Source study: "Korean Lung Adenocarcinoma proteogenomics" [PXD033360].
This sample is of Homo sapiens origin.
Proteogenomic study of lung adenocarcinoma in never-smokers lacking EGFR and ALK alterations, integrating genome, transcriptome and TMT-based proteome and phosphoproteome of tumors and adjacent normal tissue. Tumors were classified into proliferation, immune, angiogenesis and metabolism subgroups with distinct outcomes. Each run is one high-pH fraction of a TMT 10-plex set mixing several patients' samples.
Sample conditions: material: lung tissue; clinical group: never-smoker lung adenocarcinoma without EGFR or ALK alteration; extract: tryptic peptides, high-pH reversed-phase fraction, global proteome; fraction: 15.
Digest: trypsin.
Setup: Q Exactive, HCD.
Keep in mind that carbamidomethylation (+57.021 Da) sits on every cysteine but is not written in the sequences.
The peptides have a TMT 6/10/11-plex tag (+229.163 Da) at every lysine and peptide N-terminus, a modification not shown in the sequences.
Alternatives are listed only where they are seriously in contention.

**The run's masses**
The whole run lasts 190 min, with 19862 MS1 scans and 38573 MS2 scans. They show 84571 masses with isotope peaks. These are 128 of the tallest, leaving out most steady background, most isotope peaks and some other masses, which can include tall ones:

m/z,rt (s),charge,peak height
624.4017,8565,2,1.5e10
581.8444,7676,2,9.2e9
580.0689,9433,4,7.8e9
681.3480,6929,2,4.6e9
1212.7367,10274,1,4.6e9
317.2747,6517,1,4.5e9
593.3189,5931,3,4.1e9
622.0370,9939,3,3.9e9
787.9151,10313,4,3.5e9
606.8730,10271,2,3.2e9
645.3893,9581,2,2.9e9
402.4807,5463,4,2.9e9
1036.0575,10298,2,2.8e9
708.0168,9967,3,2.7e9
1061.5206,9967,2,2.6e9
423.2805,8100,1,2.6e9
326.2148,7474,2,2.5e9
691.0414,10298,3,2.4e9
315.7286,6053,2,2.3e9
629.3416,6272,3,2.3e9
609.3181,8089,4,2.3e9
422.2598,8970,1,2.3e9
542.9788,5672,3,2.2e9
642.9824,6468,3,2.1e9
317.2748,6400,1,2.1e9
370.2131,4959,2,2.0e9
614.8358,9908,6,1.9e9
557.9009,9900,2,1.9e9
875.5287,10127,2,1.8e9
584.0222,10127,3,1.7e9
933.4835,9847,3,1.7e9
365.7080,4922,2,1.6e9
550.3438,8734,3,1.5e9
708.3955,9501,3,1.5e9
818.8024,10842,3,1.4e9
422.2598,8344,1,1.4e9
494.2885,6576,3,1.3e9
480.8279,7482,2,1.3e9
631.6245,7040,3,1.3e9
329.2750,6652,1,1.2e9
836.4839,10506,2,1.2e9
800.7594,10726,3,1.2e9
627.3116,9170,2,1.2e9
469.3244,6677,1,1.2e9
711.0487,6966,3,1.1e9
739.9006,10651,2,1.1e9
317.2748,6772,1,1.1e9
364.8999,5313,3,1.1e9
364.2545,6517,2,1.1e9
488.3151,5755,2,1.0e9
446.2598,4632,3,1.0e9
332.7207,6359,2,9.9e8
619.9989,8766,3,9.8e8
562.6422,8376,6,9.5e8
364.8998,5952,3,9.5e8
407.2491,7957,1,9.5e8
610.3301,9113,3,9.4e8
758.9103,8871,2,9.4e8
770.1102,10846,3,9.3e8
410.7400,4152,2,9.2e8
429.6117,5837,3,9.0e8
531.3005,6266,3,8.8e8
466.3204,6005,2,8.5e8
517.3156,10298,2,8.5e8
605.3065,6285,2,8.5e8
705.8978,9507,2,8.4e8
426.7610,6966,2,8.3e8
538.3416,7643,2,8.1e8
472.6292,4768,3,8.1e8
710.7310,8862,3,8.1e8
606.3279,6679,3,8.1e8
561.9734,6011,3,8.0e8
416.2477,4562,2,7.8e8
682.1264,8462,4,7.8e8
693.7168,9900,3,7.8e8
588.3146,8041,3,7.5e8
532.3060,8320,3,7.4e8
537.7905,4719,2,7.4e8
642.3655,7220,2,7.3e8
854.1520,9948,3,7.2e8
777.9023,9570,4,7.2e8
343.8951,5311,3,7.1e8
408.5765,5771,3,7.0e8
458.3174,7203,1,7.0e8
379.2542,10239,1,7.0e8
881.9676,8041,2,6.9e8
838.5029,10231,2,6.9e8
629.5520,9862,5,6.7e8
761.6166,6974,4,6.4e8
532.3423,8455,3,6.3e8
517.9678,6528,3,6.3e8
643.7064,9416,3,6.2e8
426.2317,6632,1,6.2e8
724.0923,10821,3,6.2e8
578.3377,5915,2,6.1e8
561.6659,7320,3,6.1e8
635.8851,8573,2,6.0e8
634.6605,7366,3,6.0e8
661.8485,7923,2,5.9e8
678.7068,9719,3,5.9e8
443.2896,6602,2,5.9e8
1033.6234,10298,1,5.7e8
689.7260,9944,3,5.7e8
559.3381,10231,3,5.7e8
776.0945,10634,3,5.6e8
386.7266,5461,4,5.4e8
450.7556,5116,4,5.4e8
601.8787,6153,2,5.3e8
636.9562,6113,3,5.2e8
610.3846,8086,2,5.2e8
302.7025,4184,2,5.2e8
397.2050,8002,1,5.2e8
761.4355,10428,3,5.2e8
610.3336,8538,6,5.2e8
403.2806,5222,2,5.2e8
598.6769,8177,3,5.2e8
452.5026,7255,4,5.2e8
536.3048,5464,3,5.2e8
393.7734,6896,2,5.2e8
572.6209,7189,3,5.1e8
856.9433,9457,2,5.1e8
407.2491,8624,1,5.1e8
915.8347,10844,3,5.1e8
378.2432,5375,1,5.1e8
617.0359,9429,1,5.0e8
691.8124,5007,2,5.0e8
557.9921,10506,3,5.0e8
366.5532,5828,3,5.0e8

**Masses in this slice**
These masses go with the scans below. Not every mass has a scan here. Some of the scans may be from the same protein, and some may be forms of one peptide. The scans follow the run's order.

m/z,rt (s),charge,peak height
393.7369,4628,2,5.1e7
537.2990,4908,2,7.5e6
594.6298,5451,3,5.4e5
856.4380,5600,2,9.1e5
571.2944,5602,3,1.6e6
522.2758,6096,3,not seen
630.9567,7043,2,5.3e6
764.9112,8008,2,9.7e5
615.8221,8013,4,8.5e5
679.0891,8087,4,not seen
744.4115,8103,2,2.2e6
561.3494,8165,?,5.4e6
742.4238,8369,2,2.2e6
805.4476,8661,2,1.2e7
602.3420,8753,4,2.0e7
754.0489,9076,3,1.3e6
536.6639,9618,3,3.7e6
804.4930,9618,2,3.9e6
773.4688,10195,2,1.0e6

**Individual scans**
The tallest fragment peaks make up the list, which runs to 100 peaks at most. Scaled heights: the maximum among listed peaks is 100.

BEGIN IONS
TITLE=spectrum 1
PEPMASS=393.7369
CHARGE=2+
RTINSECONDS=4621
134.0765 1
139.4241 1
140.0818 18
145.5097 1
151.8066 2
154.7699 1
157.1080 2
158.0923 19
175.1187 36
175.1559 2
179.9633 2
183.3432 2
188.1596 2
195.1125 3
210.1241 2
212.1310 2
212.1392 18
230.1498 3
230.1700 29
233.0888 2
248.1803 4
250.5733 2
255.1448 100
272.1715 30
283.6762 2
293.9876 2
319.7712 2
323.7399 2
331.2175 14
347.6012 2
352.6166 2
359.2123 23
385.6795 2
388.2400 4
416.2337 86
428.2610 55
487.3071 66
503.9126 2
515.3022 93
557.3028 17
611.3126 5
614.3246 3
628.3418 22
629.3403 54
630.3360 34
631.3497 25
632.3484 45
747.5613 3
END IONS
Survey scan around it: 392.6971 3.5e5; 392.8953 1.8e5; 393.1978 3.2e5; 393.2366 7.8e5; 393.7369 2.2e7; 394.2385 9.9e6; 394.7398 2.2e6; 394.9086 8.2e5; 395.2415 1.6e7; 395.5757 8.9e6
Ranked matches: none found

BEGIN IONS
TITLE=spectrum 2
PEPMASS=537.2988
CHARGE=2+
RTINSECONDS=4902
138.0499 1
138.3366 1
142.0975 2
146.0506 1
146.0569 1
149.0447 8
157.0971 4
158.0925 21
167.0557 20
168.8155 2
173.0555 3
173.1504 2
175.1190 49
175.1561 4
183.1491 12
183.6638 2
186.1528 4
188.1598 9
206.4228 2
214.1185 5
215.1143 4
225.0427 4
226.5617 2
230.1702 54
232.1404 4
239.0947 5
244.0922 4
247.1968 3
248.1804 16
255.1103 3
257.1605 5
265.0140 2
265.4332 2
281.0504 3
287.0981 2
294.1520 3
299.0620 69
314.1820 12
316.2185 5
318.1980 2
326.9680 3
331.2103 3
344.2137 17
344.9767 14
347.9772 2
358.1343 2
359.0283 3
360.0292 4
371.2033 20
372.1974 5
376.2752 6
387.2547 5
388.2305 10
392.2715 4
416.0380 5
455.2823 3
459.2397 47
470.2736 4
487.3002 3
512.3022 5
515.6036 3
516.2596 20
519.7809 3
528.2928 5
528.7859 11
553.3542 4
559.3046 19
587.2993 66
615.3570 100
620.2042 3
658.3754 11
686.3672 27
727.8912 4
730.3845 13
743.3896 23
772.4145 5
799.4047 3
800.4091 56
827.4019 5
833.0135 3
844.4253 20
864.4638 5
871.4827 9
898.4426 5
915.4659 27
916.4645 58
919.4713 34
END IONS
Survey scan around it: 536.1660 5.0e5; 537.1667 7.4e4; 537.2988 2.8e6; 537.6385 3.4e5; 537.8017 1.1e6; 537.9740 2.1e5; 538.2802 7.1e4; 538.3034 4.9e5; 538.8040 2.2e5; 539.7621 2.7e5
Ranked matches:
1. NDGAVGGVR - firm, 99%
From: CAP-Gly domain-containing linker protein 2 (CLIP2, Q9UDT6)
Ion assignments: 157.10 -> internal-VG, 158.09 -> y1-NH3, 173.06 -> internal-DG, 175.12 -> y1, 214.12 -> internal-VGG, 230.17 -> whole tag, 244.09 -> internal-DGA, 257.16 -> y2-NH3, 314.18 -> y3-NH3, 316.22 -> a1, 331.21 -> y3, 344.21 -> b1, 371.20 -> y4-NH3, 388.23 -> y4, 459.24 -> b2, 470.27 -> y5-NH3, 487.30 -> y5, 516.26 -> b3, 528.29 -> precursor-H2O^2, 528.79 -> precursor-NH3^2, 559.30 -> a4, 587.30 -> b4, 615.36 -> y7, 658.38 -> a5, 686.37 -> b5, 730.38 -> y8, 743.39 -> b6, 772.41 -> a7, 800.41 -> b7

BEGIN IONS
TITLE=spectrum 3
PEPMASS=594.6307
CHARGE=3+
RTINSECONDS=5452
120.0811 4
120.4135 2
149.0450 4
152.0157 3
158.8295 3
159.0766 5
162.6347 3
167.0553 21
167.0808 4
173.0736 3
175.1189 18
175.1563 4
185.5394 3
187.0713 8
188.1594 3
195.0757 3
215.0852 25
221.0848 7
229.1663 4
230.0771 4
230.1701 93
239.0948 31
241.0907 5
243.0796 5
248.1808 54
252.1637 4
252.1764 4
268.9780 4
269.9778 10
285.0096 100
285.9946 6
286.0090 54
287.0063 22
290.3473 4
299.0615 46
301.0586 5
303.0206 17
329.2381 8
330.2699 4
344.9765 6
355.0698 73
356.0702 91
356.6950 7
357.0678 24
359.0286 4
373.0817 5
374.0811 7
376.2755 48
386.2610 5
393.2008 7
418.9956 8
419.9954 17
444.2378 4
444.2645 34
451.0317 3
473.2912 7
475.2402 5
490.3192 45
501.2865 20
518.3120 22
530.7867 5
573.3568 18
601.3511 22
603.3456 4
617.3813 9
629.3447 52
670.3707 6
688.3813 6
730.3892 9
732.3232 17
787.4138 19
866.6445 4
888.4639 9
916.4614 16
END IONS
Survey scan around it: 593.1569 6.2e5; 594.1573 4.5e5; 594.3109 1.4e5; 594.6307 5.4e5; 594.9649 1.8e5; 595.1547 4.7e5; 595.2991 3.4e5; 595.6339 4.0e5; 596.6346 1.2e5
Ranked matches:
1. VDGQTGENDM(+15.99)NK - firm, 99%
From: [F-actin]-monooxygenase MICAL2 (MICAL2, O94851)
Ion assignments: 230.17 -> whole tag, 329.24 -> b1, 376.28 -> y1, 444.26 -> b2, 473.29 -> a3, 490.32 -> y2, 501.29 -> b3, 573.36 -> y3-CH4SO, 601.35 -> a4, 629.34 -> b4, 688.38 -> y4-CH4SO, 730.39 -> b5, 787.41 -> b6, 888.46 -> a7, 916.46 -> b7

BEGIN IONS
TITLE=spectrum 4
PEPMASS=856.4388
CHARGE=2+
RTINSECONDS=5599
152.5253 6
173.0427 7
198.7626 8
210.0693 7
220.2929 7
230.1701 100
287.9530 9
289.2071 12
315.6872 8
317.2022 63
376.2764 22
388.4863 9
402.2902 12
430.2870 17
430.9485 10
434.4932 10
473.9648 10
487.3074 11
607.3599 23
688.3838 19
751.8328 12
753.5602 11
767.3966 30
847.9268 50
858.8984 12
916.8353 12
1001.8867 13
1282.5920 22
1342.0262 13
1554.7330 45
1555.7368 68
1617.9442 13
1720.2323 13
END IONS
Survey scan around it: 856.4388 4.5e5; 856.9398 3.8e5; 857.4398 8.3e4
Ranked matches:
1. SLGSNQECGSSK - firm, 99%
From: [F-actin]-monooxygenase MICAL2 (MICAL2, O94851)
Ion assignments: 230.17 -> whole tag, 289.21 -> a1, 317.20 -> b1, 376.28 -> y1, 402.29 -> a2, 430.29 -> b2, 487.31 -> b3, 607.36 -> y4, 688.38 -> b5, 767.40 -> y5, 847.93 -> precursor-NH3^2, 1282.59 -> y10

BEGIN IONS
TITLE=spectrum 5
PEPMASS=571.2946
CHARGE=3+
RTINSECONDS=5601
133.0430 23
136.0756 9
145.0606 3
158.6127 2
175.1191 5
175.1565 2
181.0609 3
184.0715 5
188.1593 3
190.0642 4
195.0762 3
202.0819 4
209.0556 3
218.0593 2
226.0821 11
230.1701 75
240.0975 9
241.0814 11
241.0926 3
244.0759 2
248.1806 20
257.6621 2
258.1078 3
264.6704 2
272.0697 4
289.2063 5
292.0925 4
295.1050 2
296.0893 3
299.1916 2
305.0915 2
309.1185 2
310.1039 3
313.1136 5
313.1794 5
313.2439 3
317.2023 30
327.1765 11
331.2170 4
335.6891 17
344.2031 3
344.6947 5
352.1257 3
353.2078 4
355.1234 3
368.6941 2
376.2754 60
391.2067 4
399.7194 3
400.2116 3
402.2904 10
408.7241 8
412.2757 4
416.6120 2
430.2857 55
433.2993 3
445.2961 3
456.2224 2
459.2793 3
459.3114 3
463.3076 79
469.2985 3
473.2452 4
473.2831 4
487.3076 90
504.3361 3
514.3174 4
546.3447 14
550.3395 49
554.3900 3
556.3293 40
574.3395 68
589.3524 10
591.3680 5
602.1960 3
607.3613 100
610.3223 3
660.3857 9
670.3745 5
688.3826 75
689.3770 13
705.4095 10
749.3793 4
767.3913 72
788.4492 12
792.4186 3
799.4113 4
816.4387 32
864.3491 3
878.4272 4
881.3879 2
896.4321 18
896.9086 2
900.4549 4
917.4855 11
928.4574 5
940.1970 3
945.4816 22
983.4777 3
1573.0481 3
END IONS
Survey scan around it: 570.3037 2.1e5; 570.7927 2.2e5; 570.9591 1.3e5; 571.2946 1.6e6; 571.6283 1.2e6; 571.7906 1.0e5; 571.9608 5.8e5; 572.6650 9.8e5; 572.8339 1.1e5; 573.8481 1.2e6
Same neutral mass as scan 4, in a different charge state and at about the same time. Shared peaks include scan 4's b1, b2, b3, b5, y1, y4 and y5.
Ranked matches:
1. SLGSNQECGSSK - firm, 99%
From: [F-actin]-monooxygenase MICAL2 (MICAL2, O94851)
Ion assignments: 133.04 -> immonium C(cam), 145.06 -> internal-GS, 184.07 -> internal-SN-H2O, 190.06 -> internal-CG-CO, 202.08 -> internal-SN, 218.06 -> internal-CG, 230.17 -> whole tag, 240.10 -> internal-QE-H2O, 258.11 -> internal-QE, 289.21 -> a1, 305.09 -> internal-CGS, 317.20 -> b1, 376.28 -> y1, 402.29 -> a2, 412.28 -> b2-H2O, 430.29 -> b2, 445.30 -> y2-H2O, 459.31 -> a3, 463.31 -> y2, 469.30 -> b3-H2O, 487.31 -> b3, 546.34 -> a4, 550.34 -> y3, 556.33 -> b4-H2O, 574.34 -> b4, 589.35 -> y4-H2O, 607.36 -> y4, 660.39 -> a5, 670.37 -> b5-H2O, 688.38 -> b5, 749.38 -> y5-H2O, 767.39 -> y5, 788.45 -> a6, 799.41 -> b6-NH3, 816.44 -> b6, 878.43 -> y6-H2O, 896.43 -> y6, 917.49 -> a7, 928.46 -> b7-NH3, 945.48 -> b7

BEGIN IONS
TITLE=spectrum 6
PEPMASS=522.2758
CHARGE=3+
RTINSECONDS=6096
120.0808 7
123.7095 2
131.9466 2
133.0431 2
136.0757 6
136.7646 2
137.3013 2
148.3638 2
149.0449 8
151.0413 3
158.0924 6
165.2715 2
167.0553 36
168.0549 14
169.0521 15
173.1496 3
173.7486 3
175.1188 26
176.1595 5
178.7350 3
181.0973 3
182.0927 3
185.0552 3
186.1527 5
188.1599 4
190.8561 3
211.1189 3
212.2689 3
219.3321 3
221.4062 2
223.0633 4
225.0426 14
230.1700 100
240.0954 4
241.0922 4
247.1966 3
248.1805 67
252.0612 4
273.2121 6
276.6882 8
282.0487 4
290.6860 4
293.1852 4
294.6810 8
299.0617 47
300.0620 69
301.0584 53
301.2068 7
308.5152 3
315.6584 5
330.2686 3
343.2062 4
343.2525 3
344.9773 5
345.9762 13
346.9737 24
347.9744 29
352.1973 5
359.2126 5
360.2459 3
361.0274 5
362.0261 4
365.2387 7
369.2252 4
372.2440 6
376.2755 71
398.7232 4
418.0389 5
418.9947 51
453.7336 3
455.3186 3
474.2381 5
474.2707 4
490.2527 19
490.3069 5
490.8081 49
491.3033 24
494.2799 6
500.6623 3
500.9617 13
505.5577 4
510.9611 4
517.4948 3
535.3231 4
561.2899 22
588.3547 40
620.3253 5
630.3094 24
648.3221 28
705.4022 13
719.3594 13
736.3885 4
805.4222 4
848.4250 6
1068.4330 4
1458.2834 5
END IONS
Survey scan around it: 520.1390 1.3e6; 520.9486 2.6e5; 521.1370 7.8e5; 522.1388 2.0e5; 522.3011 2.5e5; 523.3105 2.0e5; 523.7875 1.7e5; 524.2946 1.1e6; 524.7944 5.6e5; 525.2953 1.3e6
Ranked matches:
1. EMASAQEPDK isolated at M+1 - firm, 99%
From: [F-actin]-monooxygenase MICAL2 (MICAL2, O94851)
Ion assignments: 230.17 -> whole tag, 294.68 -> y3^2, 359.21 -> b1, 376.28 -> y1, 474.27 -> y2-NH3, 490.25 -> b2, 491.30 -> y2, 561.29 -> b3, 588.35 -> y3, 620.33 -> a4, 630.31 -> b4-H2O, 648.32 -> b4, 719.36 -> b5

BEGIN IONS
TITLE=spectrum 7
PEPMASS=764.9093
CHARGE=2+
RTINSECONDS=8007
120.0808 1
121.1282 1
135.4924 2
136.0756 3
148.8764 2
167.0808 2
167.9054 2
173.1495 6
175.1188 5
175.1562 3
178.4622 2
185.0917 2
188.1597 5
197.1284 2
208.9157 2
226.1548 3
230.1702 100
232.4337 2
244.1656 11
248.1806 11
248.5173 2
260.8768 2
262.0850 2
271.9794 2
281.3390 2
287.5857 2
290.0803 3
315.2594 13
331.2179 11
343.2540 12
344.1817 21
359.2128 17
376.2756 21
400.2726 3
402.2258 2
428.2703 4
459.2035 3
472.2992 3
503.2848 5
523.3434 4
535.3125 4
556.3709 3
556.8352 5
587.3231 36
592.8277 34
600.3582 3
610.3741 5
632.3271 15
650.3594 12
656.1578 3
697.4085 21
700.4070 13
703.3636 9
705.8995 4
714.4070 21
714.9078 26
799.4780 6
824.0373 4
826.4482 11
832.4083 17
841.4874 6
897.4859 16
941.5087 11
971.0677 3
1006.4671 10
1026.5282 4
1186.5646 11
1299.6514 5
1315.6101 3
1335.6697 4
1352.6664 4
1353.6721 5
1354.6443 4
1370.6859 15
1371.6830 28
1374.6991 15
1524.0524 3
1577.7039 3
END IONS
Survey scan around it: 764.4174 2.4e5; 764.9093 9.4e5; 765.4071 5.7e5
Ranked matches:
1. LCEAESSFK - firm, 99%
From: Guanine nucleotide exchange factor C9orf72 (C9orf72, Q96LT7)
Ion assignments: 120.08 -> immonium F, 230.17 -> whole tag, 315.26 -> a1, 343.25 -> b1, 376.28 -> y1, 503.28 -> b2, 523.34 -> y2, 610.37 -> y3, 632.33 -> b3, 697.41 -> y4, 703.36 -> b4, 826.45 -> y5, 832.41 -> b5, 897.49 -> y6, 1006.47 -> b7, 1026.53 -> y7, 1186.56 -> y8

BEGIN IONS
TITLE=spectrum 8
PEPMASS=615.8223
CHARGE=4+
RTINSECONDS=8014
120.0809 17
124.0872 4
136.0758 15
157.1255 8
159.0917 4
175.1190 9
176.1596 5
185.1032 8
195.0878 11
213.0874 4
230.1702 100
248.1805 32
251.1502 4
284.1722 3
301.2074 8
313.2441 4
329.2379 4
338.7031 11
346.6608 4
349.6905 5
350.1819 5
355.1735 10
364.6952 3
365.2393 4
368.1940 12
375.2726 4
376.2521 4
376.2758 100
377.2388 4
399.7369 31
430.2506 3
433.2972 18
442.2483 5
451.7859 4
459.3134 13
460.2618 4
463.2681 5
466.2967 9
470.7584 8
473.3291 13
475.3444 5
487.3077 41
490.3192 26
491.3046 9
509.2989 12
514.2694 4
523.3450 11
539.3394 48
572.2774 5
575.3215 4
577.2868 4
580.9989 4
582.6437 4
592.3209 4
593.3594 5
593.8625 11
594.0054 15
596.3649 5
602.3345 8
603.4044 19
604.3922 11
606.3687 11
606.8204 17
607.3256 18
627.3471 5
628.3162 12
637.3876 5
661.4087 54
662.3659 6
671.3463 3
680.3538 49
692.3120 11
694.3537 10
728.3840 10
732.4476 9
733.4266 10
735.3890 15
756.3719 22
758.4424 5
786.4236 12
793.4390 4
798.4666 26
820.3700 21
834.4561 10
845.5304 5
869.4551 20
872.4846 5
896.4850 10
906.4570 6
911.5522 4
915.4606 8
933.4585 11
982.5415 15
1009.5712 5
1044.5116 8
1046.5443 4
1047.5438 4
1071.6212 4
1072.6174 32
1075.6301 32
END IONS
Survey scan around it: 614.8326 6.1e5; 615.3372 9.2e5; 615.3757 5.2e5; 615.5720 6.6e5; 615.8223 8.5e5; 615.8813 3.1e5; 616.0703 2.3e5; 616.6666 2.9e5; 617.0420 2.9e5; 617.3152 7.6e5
Ranked matches: no confident match
Part of the spectrum fits: AEM(+15.99)DQILHGLDK [z=3] - 376.28 -> y1, 430.25 -> b2, 491.30 -> y2, 577.29 -> b3, 661.41 -> y4, 692.31 -> b4, 798.47 -> y5, 820.37 -> b5, 911.55 -> y6, 933.46 -> b6, 1046.54 -> b7

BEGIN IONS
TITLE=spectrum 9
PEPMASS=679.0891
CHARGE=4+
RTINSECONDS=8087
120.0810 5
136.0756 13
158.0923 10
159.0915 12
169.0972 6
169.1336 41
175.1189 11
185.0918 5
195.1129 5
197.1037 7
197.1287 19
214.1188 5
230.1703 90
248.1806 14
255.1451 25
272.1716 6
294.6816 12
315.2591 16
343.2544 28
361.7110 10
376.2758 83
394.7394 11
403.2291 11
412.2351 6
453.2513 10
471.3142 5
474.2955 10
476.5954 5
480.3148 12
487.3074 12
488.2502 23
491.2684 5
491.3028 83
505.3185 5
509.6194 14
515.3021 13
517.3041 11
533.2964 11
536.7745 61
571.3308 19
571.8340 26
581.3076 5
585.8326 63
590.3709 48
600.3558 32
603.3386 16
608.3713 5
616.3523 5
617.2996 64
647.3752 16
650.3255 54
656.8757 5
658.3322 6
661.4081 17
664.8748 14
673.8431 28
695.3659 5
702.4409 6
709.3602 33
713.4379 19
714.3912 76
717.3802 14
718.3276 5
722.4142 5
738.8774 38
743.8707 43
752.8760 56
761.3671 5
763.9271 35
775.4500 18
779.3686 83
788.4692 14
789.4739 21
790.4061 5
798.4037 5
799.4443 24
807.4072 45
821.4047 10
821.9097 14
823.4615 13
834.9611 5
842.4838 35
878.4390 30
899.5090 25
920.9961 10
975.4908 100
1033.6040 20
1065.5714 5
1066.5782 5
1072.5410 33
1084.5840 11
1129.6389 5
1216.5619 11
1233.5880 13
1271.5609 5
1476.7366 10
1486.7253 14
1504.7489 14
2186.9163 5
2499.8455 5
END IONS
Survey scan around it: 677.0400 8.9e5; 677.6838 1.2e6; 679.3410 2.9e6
Ranked matches:
1. LMENMRNDIASHPPVEGSYAPR - firm, 99%
From: Staphylococcal nuclease domain-containing protein 1 (SND1, Q7KZF4)
Ion assignments: 136.08 -> immonium Y, 158.09 -> y1-NH3, 175.12 -> y1, 230.17 -> whole tag, 255.15 -> y2-NH3, 272.17 -> y2, 315.26 -> a1, 343.25 -> b1, 474.30 -> b2, 488.25 -> y9^2, 536.77 -> y10^2, 603.34 -> b3, 617.30 -> b8^2, 650.33 -> y6, 673.84 -> b9^2, 709.36 -> b10^2, 717.38 -> b4, 743.87 -> b11-H2O^2, 752.88 -> b11^2, 779.37 -> y7, 821.40 -> b12^2, 821.91 -> b12^2 13C, 878.44 -> y8, 975.49 -> y9, 1072.54 -> y10, 1216.56 -> b8-NH3, 1233.59 -> b8, 1486.73 -> b11-H2O, 1504.75 -> b11

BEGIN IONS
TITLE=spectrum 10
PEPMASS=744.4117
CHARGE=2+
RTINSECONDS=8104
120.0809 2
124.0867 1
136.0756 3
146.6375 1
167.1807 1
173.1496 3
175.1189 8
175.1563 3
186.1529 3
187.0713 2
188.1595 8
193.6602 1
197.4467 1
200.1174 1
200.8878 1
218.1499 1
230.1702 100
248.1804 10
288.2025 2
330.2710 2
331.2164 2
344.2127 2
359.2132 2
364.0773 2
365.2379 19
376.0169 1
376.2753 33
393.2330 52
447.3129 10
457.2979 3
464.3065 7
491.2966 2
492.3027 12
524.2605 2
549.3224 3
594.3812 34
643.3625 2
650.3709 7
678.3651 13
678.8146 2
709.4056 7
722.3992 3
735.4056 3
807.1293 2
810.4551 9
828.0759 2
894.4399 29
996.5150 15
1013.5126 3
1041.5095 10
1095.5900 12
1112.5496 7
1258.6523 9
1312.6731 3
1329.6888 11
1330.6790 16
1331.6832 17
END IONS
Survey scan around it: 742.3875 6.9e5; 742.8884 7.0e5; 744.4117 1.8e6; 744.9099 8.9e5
Ranked matches:
1. YVGETDFAK - firm, 99%
From: CAP-Gly domain-containing linker protein 2 (CLIP2, Q9UDT6)
Ion assignments: 120.08 -> immonium F, 136.08 -> immonium Y, 187.07 -> internal-GE, 230.17 -> whole tag, 365.24 -> a1, 376.28 -> y1, 393.23 -> b1, 447.31 -> y2, 464.31 -> a2, 492.30 -> b2, 549.32 -> b3, 594.38 -> y3, 650.37 -> a4, 678.37 -> b4, 709.41 -> y4, 735.41 -> precursor-H2O^2, 810.46 -> y5, 894.44 -> b6, 996.52 -> y7, 1013.51 -> a7, 1041.51 -> b7, 1095.59 -> y8, 1112.55 -> b8

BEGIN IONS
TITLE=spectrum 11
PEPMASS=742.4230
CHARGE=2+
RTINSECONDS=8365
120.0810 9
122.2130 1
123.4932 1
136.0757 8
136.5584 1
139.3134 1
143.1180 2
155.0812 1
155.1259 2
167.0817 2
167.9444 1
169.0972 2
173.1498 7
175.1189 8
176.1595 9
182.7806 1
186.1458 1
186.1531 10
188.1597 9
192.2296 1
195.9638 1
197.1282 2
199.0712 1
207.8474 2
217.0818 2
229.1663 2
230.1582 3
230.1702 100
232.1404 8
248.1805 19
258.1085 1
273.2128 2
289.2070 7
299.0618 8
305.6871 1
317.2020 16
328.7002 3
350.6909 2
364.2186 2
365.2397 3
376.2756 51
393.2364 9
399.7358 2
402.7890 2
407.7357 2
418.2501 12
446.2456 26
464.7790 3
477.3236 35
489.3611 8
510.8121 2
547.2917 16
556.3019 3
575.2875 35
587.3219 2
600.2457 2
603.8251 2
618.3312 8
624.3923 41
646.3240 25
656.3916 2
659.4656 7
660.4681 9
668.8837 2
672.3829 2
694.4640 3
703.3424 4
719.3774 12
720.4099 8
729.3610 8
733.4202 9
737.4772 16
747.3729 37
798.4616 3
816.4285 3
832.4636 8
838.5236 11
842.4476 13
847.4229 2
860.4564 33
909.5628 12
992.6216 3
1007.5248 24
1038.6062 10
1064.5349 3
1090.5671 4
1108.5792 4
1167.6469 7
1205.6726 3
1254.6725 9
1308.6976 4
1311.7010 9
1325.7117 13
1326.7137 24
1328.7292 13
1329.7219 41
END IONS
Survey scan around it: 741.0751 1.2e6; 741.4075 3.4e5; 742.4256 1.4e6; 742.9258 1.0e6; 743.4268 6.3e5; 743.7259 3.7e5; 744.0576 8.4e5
Ranked matches:
1. SEEATLFTK - firm, 99%
From: Staphylococcal nuclease domain-containing protein 1 (SND1, Q7KZF4)
Ion assignments: 120.08 -> immonium F, 230.17 -> whole tag, 289.21 -> a1, 317.20 -> b1, 376.28 -> y1, 418.25 -> a2, 446.25 -> b2, 477.32 -> y2, 547.29 -> a3, 575.29 -> b3, 618.33 -> a4, 624.39 -> y3, 646.32 -> b4, 719.38 -> a5, 729.36 -> b5-H2O, 733.42 -> precursor-H2O^2, 737.48 -> y4, 747.37 -> b5, 832.46 -> a6, 838.52 -> y5, 842.45 -> b6-H2O, 860.46 -> b6, 909.56 -> y6, 1007.52 -> b7, 1038.61 -> y7, 1090.57 -> b8-H2O, 1108.58 -> b8, 1167.65 -> y8

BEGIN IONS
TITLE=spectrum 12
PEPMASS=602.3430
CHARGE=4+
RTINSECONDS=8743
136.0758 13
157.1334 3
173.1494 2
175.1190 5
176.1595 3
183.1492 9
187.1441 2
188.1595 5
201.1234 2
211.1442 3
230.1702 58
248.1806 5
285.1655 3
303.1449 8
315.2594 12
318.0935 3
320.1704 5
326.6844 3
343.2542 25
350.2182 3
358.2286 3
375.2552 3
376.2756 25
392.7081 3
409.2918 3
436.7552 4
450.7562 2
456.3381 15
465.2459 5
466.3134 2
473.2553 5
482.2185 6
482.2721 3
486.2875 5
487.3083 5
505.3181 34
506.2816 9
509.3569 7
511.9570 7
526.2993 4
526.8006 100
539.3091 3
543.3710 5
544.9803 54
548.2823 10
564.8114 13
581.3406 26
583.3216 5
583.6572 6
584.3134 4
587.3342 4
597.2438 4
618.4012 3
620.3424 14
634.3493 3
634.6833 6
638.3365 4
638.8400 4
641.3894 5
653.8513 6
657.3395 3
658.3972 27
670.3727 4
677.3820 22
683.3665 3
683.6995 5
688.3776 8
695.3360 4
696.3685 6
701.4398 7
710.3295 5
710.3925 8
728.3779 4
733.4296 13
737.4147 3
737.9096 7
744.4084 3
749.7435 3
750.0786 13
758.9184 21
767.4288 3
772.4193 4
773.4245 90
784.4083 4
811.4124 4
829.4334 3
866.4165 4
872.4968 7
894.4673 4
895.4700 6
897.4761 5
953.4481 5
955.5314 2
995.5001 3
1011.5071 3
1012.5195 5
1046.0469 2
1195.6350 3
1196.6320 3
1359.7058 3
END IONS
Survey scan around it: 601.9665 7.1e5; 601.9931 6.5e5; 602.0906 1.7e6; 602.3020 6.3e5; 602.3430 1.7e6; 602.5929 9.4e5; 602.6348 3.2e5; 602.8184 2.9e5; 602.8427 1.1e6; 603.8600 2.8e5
Ranked matches:
1. ILSDDVPIRDYRIDEK isolated at M+1 - firm, 99%
From: UV excision repair protein RAD23 homolog A (RAD23A, P54725)
Ion assignments: 136.08 -> immonium Y, 183.15 -> internal-PI-CO, 201.12 -> internal-LS, 211.14 -> internal-PI, 230.17 -> whole tag, 315.26 -> a1, 318.09 -> internal-SDD, 320.17 -> internal-YR, 343.25 -> b1, 376.28 -> y1, 436.76 -> y5-NH3^2, 456.34 -> b2, 466.31 -> internal-VPIR, 482.27 -> internal-PIRD, 487.31 -> y2-H2O, 505.32 -> y2, 511.96 -> y10^3, 526.80 -> y6^2, 543.37 -> b3, 544.98 -> y11^3, 548.28 -> internal-IRDY, 583.32 -> y12^3, 583.66 -> y12^3 13C, 584.31 -> y7^2, 620.34 -> y3, 634.35 -> b14^3, 634.68 -> b14^3 13C, 653.85 -> y8-NH3^2, 658.40 -> b4, 677.38 -> b10^2, 710.39 -> y9-NH3^2, 733.43 -> y4, 758.92 -> b11^2, 767.43 -> y10^2, 773.42 -> b5, 872.50 -> b6

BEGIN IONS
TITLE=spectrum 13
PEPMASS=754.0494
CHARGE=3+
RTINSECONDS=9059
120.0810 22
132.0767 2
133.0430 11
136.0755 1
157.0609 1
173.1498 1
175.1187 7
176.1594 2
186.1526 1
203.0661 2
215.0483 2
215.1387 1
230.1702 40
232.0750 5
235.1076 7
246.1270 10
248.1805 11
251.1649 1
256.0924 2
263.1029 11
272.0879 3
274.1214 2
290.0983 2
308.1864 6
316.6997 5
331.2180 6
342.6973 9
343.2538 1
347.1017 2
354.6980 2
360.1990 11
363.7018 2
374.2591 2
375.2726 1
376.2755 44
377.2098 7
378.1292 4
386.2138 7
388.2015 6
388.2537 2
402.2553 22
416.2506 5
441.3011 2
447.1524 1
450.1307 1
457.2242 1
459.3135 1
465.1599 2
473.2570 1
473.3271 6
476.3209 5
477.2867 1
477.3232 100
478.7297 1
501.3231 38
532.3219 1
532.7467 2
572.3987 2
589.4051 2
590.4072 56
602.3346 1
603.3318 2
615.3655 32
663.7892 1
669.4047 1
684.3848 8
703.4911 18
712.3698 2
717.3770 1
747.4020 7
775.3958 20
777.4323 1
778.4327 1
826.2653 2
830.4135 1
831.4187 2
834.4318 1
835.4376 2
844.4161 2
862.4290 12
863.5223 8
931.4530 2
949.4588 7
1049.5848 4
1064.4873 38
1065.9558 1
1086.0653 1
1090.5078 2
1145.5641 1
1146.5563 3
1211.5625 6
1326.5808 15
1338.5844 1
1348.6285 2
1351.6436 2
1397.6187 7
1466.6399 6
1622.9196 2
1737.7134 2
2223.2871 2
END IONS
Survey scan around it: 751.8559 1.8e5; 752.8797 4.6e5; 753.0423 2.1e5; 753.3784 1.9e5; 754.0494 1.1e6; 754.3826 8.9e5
Ranked matches:
1. TAVNCSSDFDACLITK - firm, 99%
From: CD59 glycoprotein (CD59, P13987)
Ion assignments: 120.08 -> immonium F, 133.04 -> immonium C(cam), 203.07 -> internal-SD, 215.14 -> internal-IT, 230.17 -> whole tag, 232.08 -> internal-AC, 235.11 -> internal-DF-CO, 246.13 -> internal-CL-CO, 263.10 -> internal-DF, 272.09 -> internal-SSD-H2O, 274.12 -> internal-CL, 290.10 -> internal-SSD, 331.22 -> b1, 347.10 -> internal-DAC, 374.26 -> a2, 376.28 -> y1, 378.13 -> internal-DFD, 402.26 -> b2, 450.13 -> internal-CSSD, 459.31 -> y2-H2O, 465.16 -> internal-SDFD, 473.33 -> a3, 477.32 -> y2, 501.32 -> b3, 572.40 -> y3-H2O, 590.41 -> y3, 615.37 -> b4, 703.49 -> y4, 747.40 -> a5, 775.40 -> b5, 834.43 -> a6, 844.42 -> b6-H2O, 862.43 -> b6, 863.52 -> y5, 931.45 -> b7-H2O, 949.46 -> b7, 1049.58 -> y7, 1064.49 -> b8, 1211.56 -> b9, 1326.58 -> b10, 1397.62 -> b11

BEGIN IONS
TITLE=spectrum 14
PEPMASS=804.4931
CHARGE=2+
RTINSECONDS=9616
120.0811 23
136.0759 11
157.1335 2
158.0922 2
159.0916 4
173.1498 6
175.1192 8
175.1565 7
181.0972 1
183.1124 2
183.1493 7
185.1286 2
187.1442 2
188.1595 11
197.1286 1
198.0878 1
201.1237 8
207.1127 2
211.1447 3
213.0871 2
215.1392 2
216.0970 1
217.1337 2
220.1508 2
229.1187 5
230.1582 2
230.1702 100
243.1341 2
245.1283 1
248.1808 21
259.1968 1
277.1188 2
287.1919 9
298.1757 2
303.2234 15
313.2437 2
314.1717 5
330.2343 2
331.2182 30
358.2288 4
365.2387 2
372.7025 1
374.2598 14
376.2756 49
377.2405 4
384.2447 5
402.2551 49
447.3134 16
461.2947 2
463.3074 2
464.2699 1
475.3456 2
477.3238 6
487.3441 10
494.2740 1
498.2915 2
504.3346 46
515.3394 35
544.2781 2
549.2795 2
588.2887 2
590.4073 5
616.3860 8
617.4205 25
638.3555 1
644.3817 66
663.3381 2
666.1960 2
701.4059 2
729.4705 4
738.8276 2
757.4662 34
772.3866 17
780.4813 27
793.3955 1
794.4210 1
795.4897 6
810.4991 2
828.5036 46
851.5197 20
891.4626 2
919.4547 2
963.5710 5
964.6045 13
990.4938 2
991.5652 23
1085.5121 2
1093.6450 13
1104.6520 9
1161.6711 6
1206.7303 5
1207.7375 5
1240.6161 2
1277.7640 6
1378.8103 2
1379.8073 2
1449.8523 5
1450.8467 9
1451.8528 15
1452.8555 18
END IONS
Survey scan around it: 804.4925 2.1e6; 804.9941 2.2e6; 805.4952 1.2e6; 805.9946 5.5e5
Ranked matches:
1. TAIELAYLGAK - firm, 99%
From: [F-actin]-monooxygenase MICAL2 (MICAL2, O94851)
Ion assignments: 136.08 -> immonium Y, 157.13 -> internal-AI-CO, 185.13 -> internal-AI, 215.14 -> internal-IE-CO, 230.17 -> whole tag, 243.13 -> internal-IE, 303.22 -> a1, 314.17 -> internal-AIE, 331.22 -> b1, 374.26 -> a2, 376.28 -> y1, 384.24 -> b2-H2O, 402.26 -> b2, 447.31 -> y2, 487.34 -> a3, 504.33 -> y3, 515.34 -> b3, 616.39 -> a4, 617.42 -> y4, 644.38 -> b4, 729.47 -> a5, 757.47 -> b5, 780.48 -> y5, 795.49 -> precursor-H2O^2, 810.50 -> b6-H2O, 828.50 -> b6, 851.52 -> y6, 963.57 -> a7, 964.60 -> y7, 991.57 -> b7, 1093.65 -> y8, 1104.65 -> b8, 1161.67 -> b9, 1206.73 -> y9, 1207.74 -> y9 13C, 1277.76 -> y10

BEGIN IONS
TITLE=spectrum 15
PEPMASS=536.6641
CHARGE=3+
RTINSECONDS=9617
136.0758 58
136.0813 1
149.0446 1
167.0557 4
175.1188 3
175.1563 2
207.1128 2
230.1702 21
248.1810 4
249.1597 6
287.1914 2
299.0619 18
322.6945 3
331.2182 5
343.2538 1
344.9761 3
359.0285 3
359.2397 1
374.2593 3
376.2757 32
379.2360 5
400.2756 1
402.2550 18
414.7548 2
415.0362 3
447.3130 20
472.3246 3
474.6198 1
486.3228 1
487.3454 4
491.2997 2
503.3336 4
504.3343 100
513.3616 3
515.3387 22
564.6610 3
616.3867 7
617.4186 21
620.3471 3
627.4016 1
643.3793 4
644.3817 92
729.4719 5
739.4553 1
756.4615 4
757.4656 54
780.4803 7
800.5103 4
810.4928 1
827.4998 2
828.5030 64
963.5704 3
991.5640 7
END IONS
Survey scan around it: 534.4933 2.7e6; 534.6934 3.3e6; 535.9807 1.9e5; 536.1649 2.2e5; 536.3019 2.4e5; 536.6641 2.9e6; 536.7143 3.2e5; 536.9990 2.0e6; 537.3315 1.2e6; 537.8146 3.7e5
The same neutral mass as scan 14, in a different charge state and at about the same time. Recurring here: that scan's b5, b6, b7, y1, y2, y3, y4 and y5.
Ranked matches:
1. TAIELAYLGAK - firm, 99%
From: [F-actin]-monooxygenase MICAL2 (MICAL2, O94851)
Ion assignments: 136.08 -> immonium Y, 230.17 -> whole tag, 331.22 -> b1, 374.26 -> a2, 376.28 -> y1, 402.26 -> b2, 447.31 -> y2, 486.32 -> y3-H2O, 487.35 -> a3, 504.33 -> y3, 515.34 -> b3, 616.39 -> a4, 617.42 -> y4, 644.38 -> b4, 729.47 -> a5, 739.46 -> b5-H2O, 757.47 -> b5, 780.48 -> y5, 800.51 -> a6, 810.49 -> b6-H2O, 828.50 -> b6, 963.57 -> a7, 991.56 -> b7

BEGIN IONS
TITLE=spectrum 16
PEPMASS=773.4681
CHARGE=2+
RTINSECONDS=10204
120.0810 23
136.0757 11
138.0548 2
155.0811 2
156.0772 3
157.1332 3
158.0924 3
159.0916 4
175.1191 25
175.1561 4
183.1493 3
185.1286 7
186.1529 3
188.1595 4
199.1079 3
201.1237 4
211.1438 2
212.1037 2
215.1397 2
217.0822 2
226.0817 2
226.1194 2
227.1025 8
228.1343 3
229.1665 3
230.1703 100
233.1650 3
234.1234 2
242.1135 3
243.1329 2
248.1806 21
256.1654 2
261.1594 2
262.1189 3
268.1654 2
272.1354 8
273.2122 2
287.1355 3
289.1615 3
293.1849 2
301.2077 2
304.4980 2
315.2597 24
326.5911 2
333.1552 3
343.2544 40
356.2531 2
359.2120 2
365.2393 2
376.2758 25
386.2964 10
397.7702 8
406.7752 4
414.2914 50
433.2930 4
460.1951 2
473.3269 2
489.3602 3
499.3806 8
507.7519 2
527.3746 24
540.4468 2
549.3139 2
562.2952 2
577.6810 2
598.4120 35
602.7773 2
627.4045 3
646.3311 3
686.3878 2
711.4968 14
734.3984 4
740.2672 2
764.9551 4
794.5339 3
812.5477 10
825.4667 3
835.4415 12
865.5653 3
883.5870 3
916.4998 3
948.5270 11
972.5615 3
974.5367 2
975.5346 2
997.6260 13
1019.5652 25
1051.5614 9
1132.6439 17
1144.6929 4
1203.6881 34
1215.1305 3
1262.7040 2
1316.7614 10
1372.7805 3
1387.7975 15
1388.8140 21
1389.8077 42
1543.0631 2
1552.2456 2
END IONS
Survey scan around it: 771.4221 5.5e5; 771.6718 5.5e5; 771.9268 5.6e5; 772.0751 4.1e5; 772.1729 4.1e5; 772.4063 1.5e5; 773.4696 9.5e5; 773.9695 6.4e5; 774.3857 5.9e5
Ranked matches:
1. LAIAITANFINR - firm, 99%
From: [F-actin]-monooxygenase MICAL2 (MICAL2, O94851) (or a close relative)
Ion assignments: 120.08 -> immonium F, 157.13 -> internal-AI-CO, 158.09 -> y1-NH3, 175.12 -> y1, 185.13 -> internal-AI, 215.14 -> internal-IT, 228.13 -> internal-IN, 230.17 -> whole tag, 233.17 -> internal-FI-CO, 234.12 -> internal-NF-CO, 256.17 -> internal-AIA, 261.16 -> internal-FI, 262.12 -> internal-NF, 272.14 -> y2-NH3, 287.14 -> internal-TAN, 289.16 -> y2, 315.26 -> a1, 333.16 -> internal-ANF, 343.25 -> b1, 386.30 -> a2, 414.29 -> b2, 499.38 -> a3, 527.37 -> b3, 549.31 -> y4, 598.41 -> b4, 646.33 -> y5-NH3, 711.50 -> b5, 734.40 -> y6, 764.96 -> precursor-NH3^2, 794.53 -> b6-H2O, 812.55 -> b6, 835.44 -> y7, 865.57 -> b7-H2O, 883.59 -> b7, 948.53 -> y8, 997.63 -> b8, 1019.57 -> y9, 1132.64 -> y10, 1144.69 -> b9, 1203.69 -> y11

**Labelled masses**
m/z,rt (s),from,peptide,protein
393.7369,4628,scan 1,no label,-
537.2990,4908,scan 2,NDGAVGGVR,CLIP2
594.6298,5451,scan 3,VDGQTGENDM(+15.99)NK,MICAL2
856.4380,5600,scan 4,SLGSNQECGSSK,MICAL2
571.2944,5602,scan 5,SLGSNQECGSSK,MICAL2
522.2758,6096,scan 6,EMASAQEPDK isolated at M+1,MICAL2
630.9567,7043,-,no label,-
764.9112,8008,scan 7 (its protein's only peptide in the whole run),LCEAESSFK,C9orf72 (rests on one peptide)
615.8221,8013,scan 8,no label,-
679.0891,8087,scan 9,LMENMRNDIASHPPVEGSYAPR,SND1
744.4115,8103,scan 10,YVGETDFAK,CLIP2
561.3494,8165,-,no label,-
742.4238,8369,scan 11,SEEATLFTK,SND1
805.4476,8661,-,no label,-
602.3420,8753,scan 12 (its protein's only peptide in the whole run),ILSDDVPIRDYRIDEK isolated at M+1,RAD23A (rests on one peptide)
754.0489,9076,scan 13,TAVNCSSDFDACLITK,CD59
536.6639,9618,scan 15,TAIELAYLGAK,MICAL2
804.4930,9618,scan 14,TAIELAYLGAK,MICAL2
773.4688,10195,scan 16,LAIAITANFINR,MICAL2 (or a close relative)

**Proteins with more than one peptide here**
- Scans 2 and 10: 2 peptides of CAP-Gly domain-containing linker protein 2 (CLIP2, Q9UDT6). These scans cover residues 120-128 and 237-245 of its 1046 residues.
- Scans 3, 4, 5, 6, 14, 15 and 16: 5 peptides of [F-actin]-monooxygenase MICAL2 (MICAL2, O94851). These scans cover residues 101-111, 241-252, 598-607, 666-677 and 696-707 of its 1957 residues. 1 of the peptides could also come from a close relative.
- Scans 9 and 11: 2 peptides of Staphylococcal nuclease domain-containing protein 1 (SND1, Q7KZF4). These scans cover residues 578-586 and 710-731 of its 910 residues.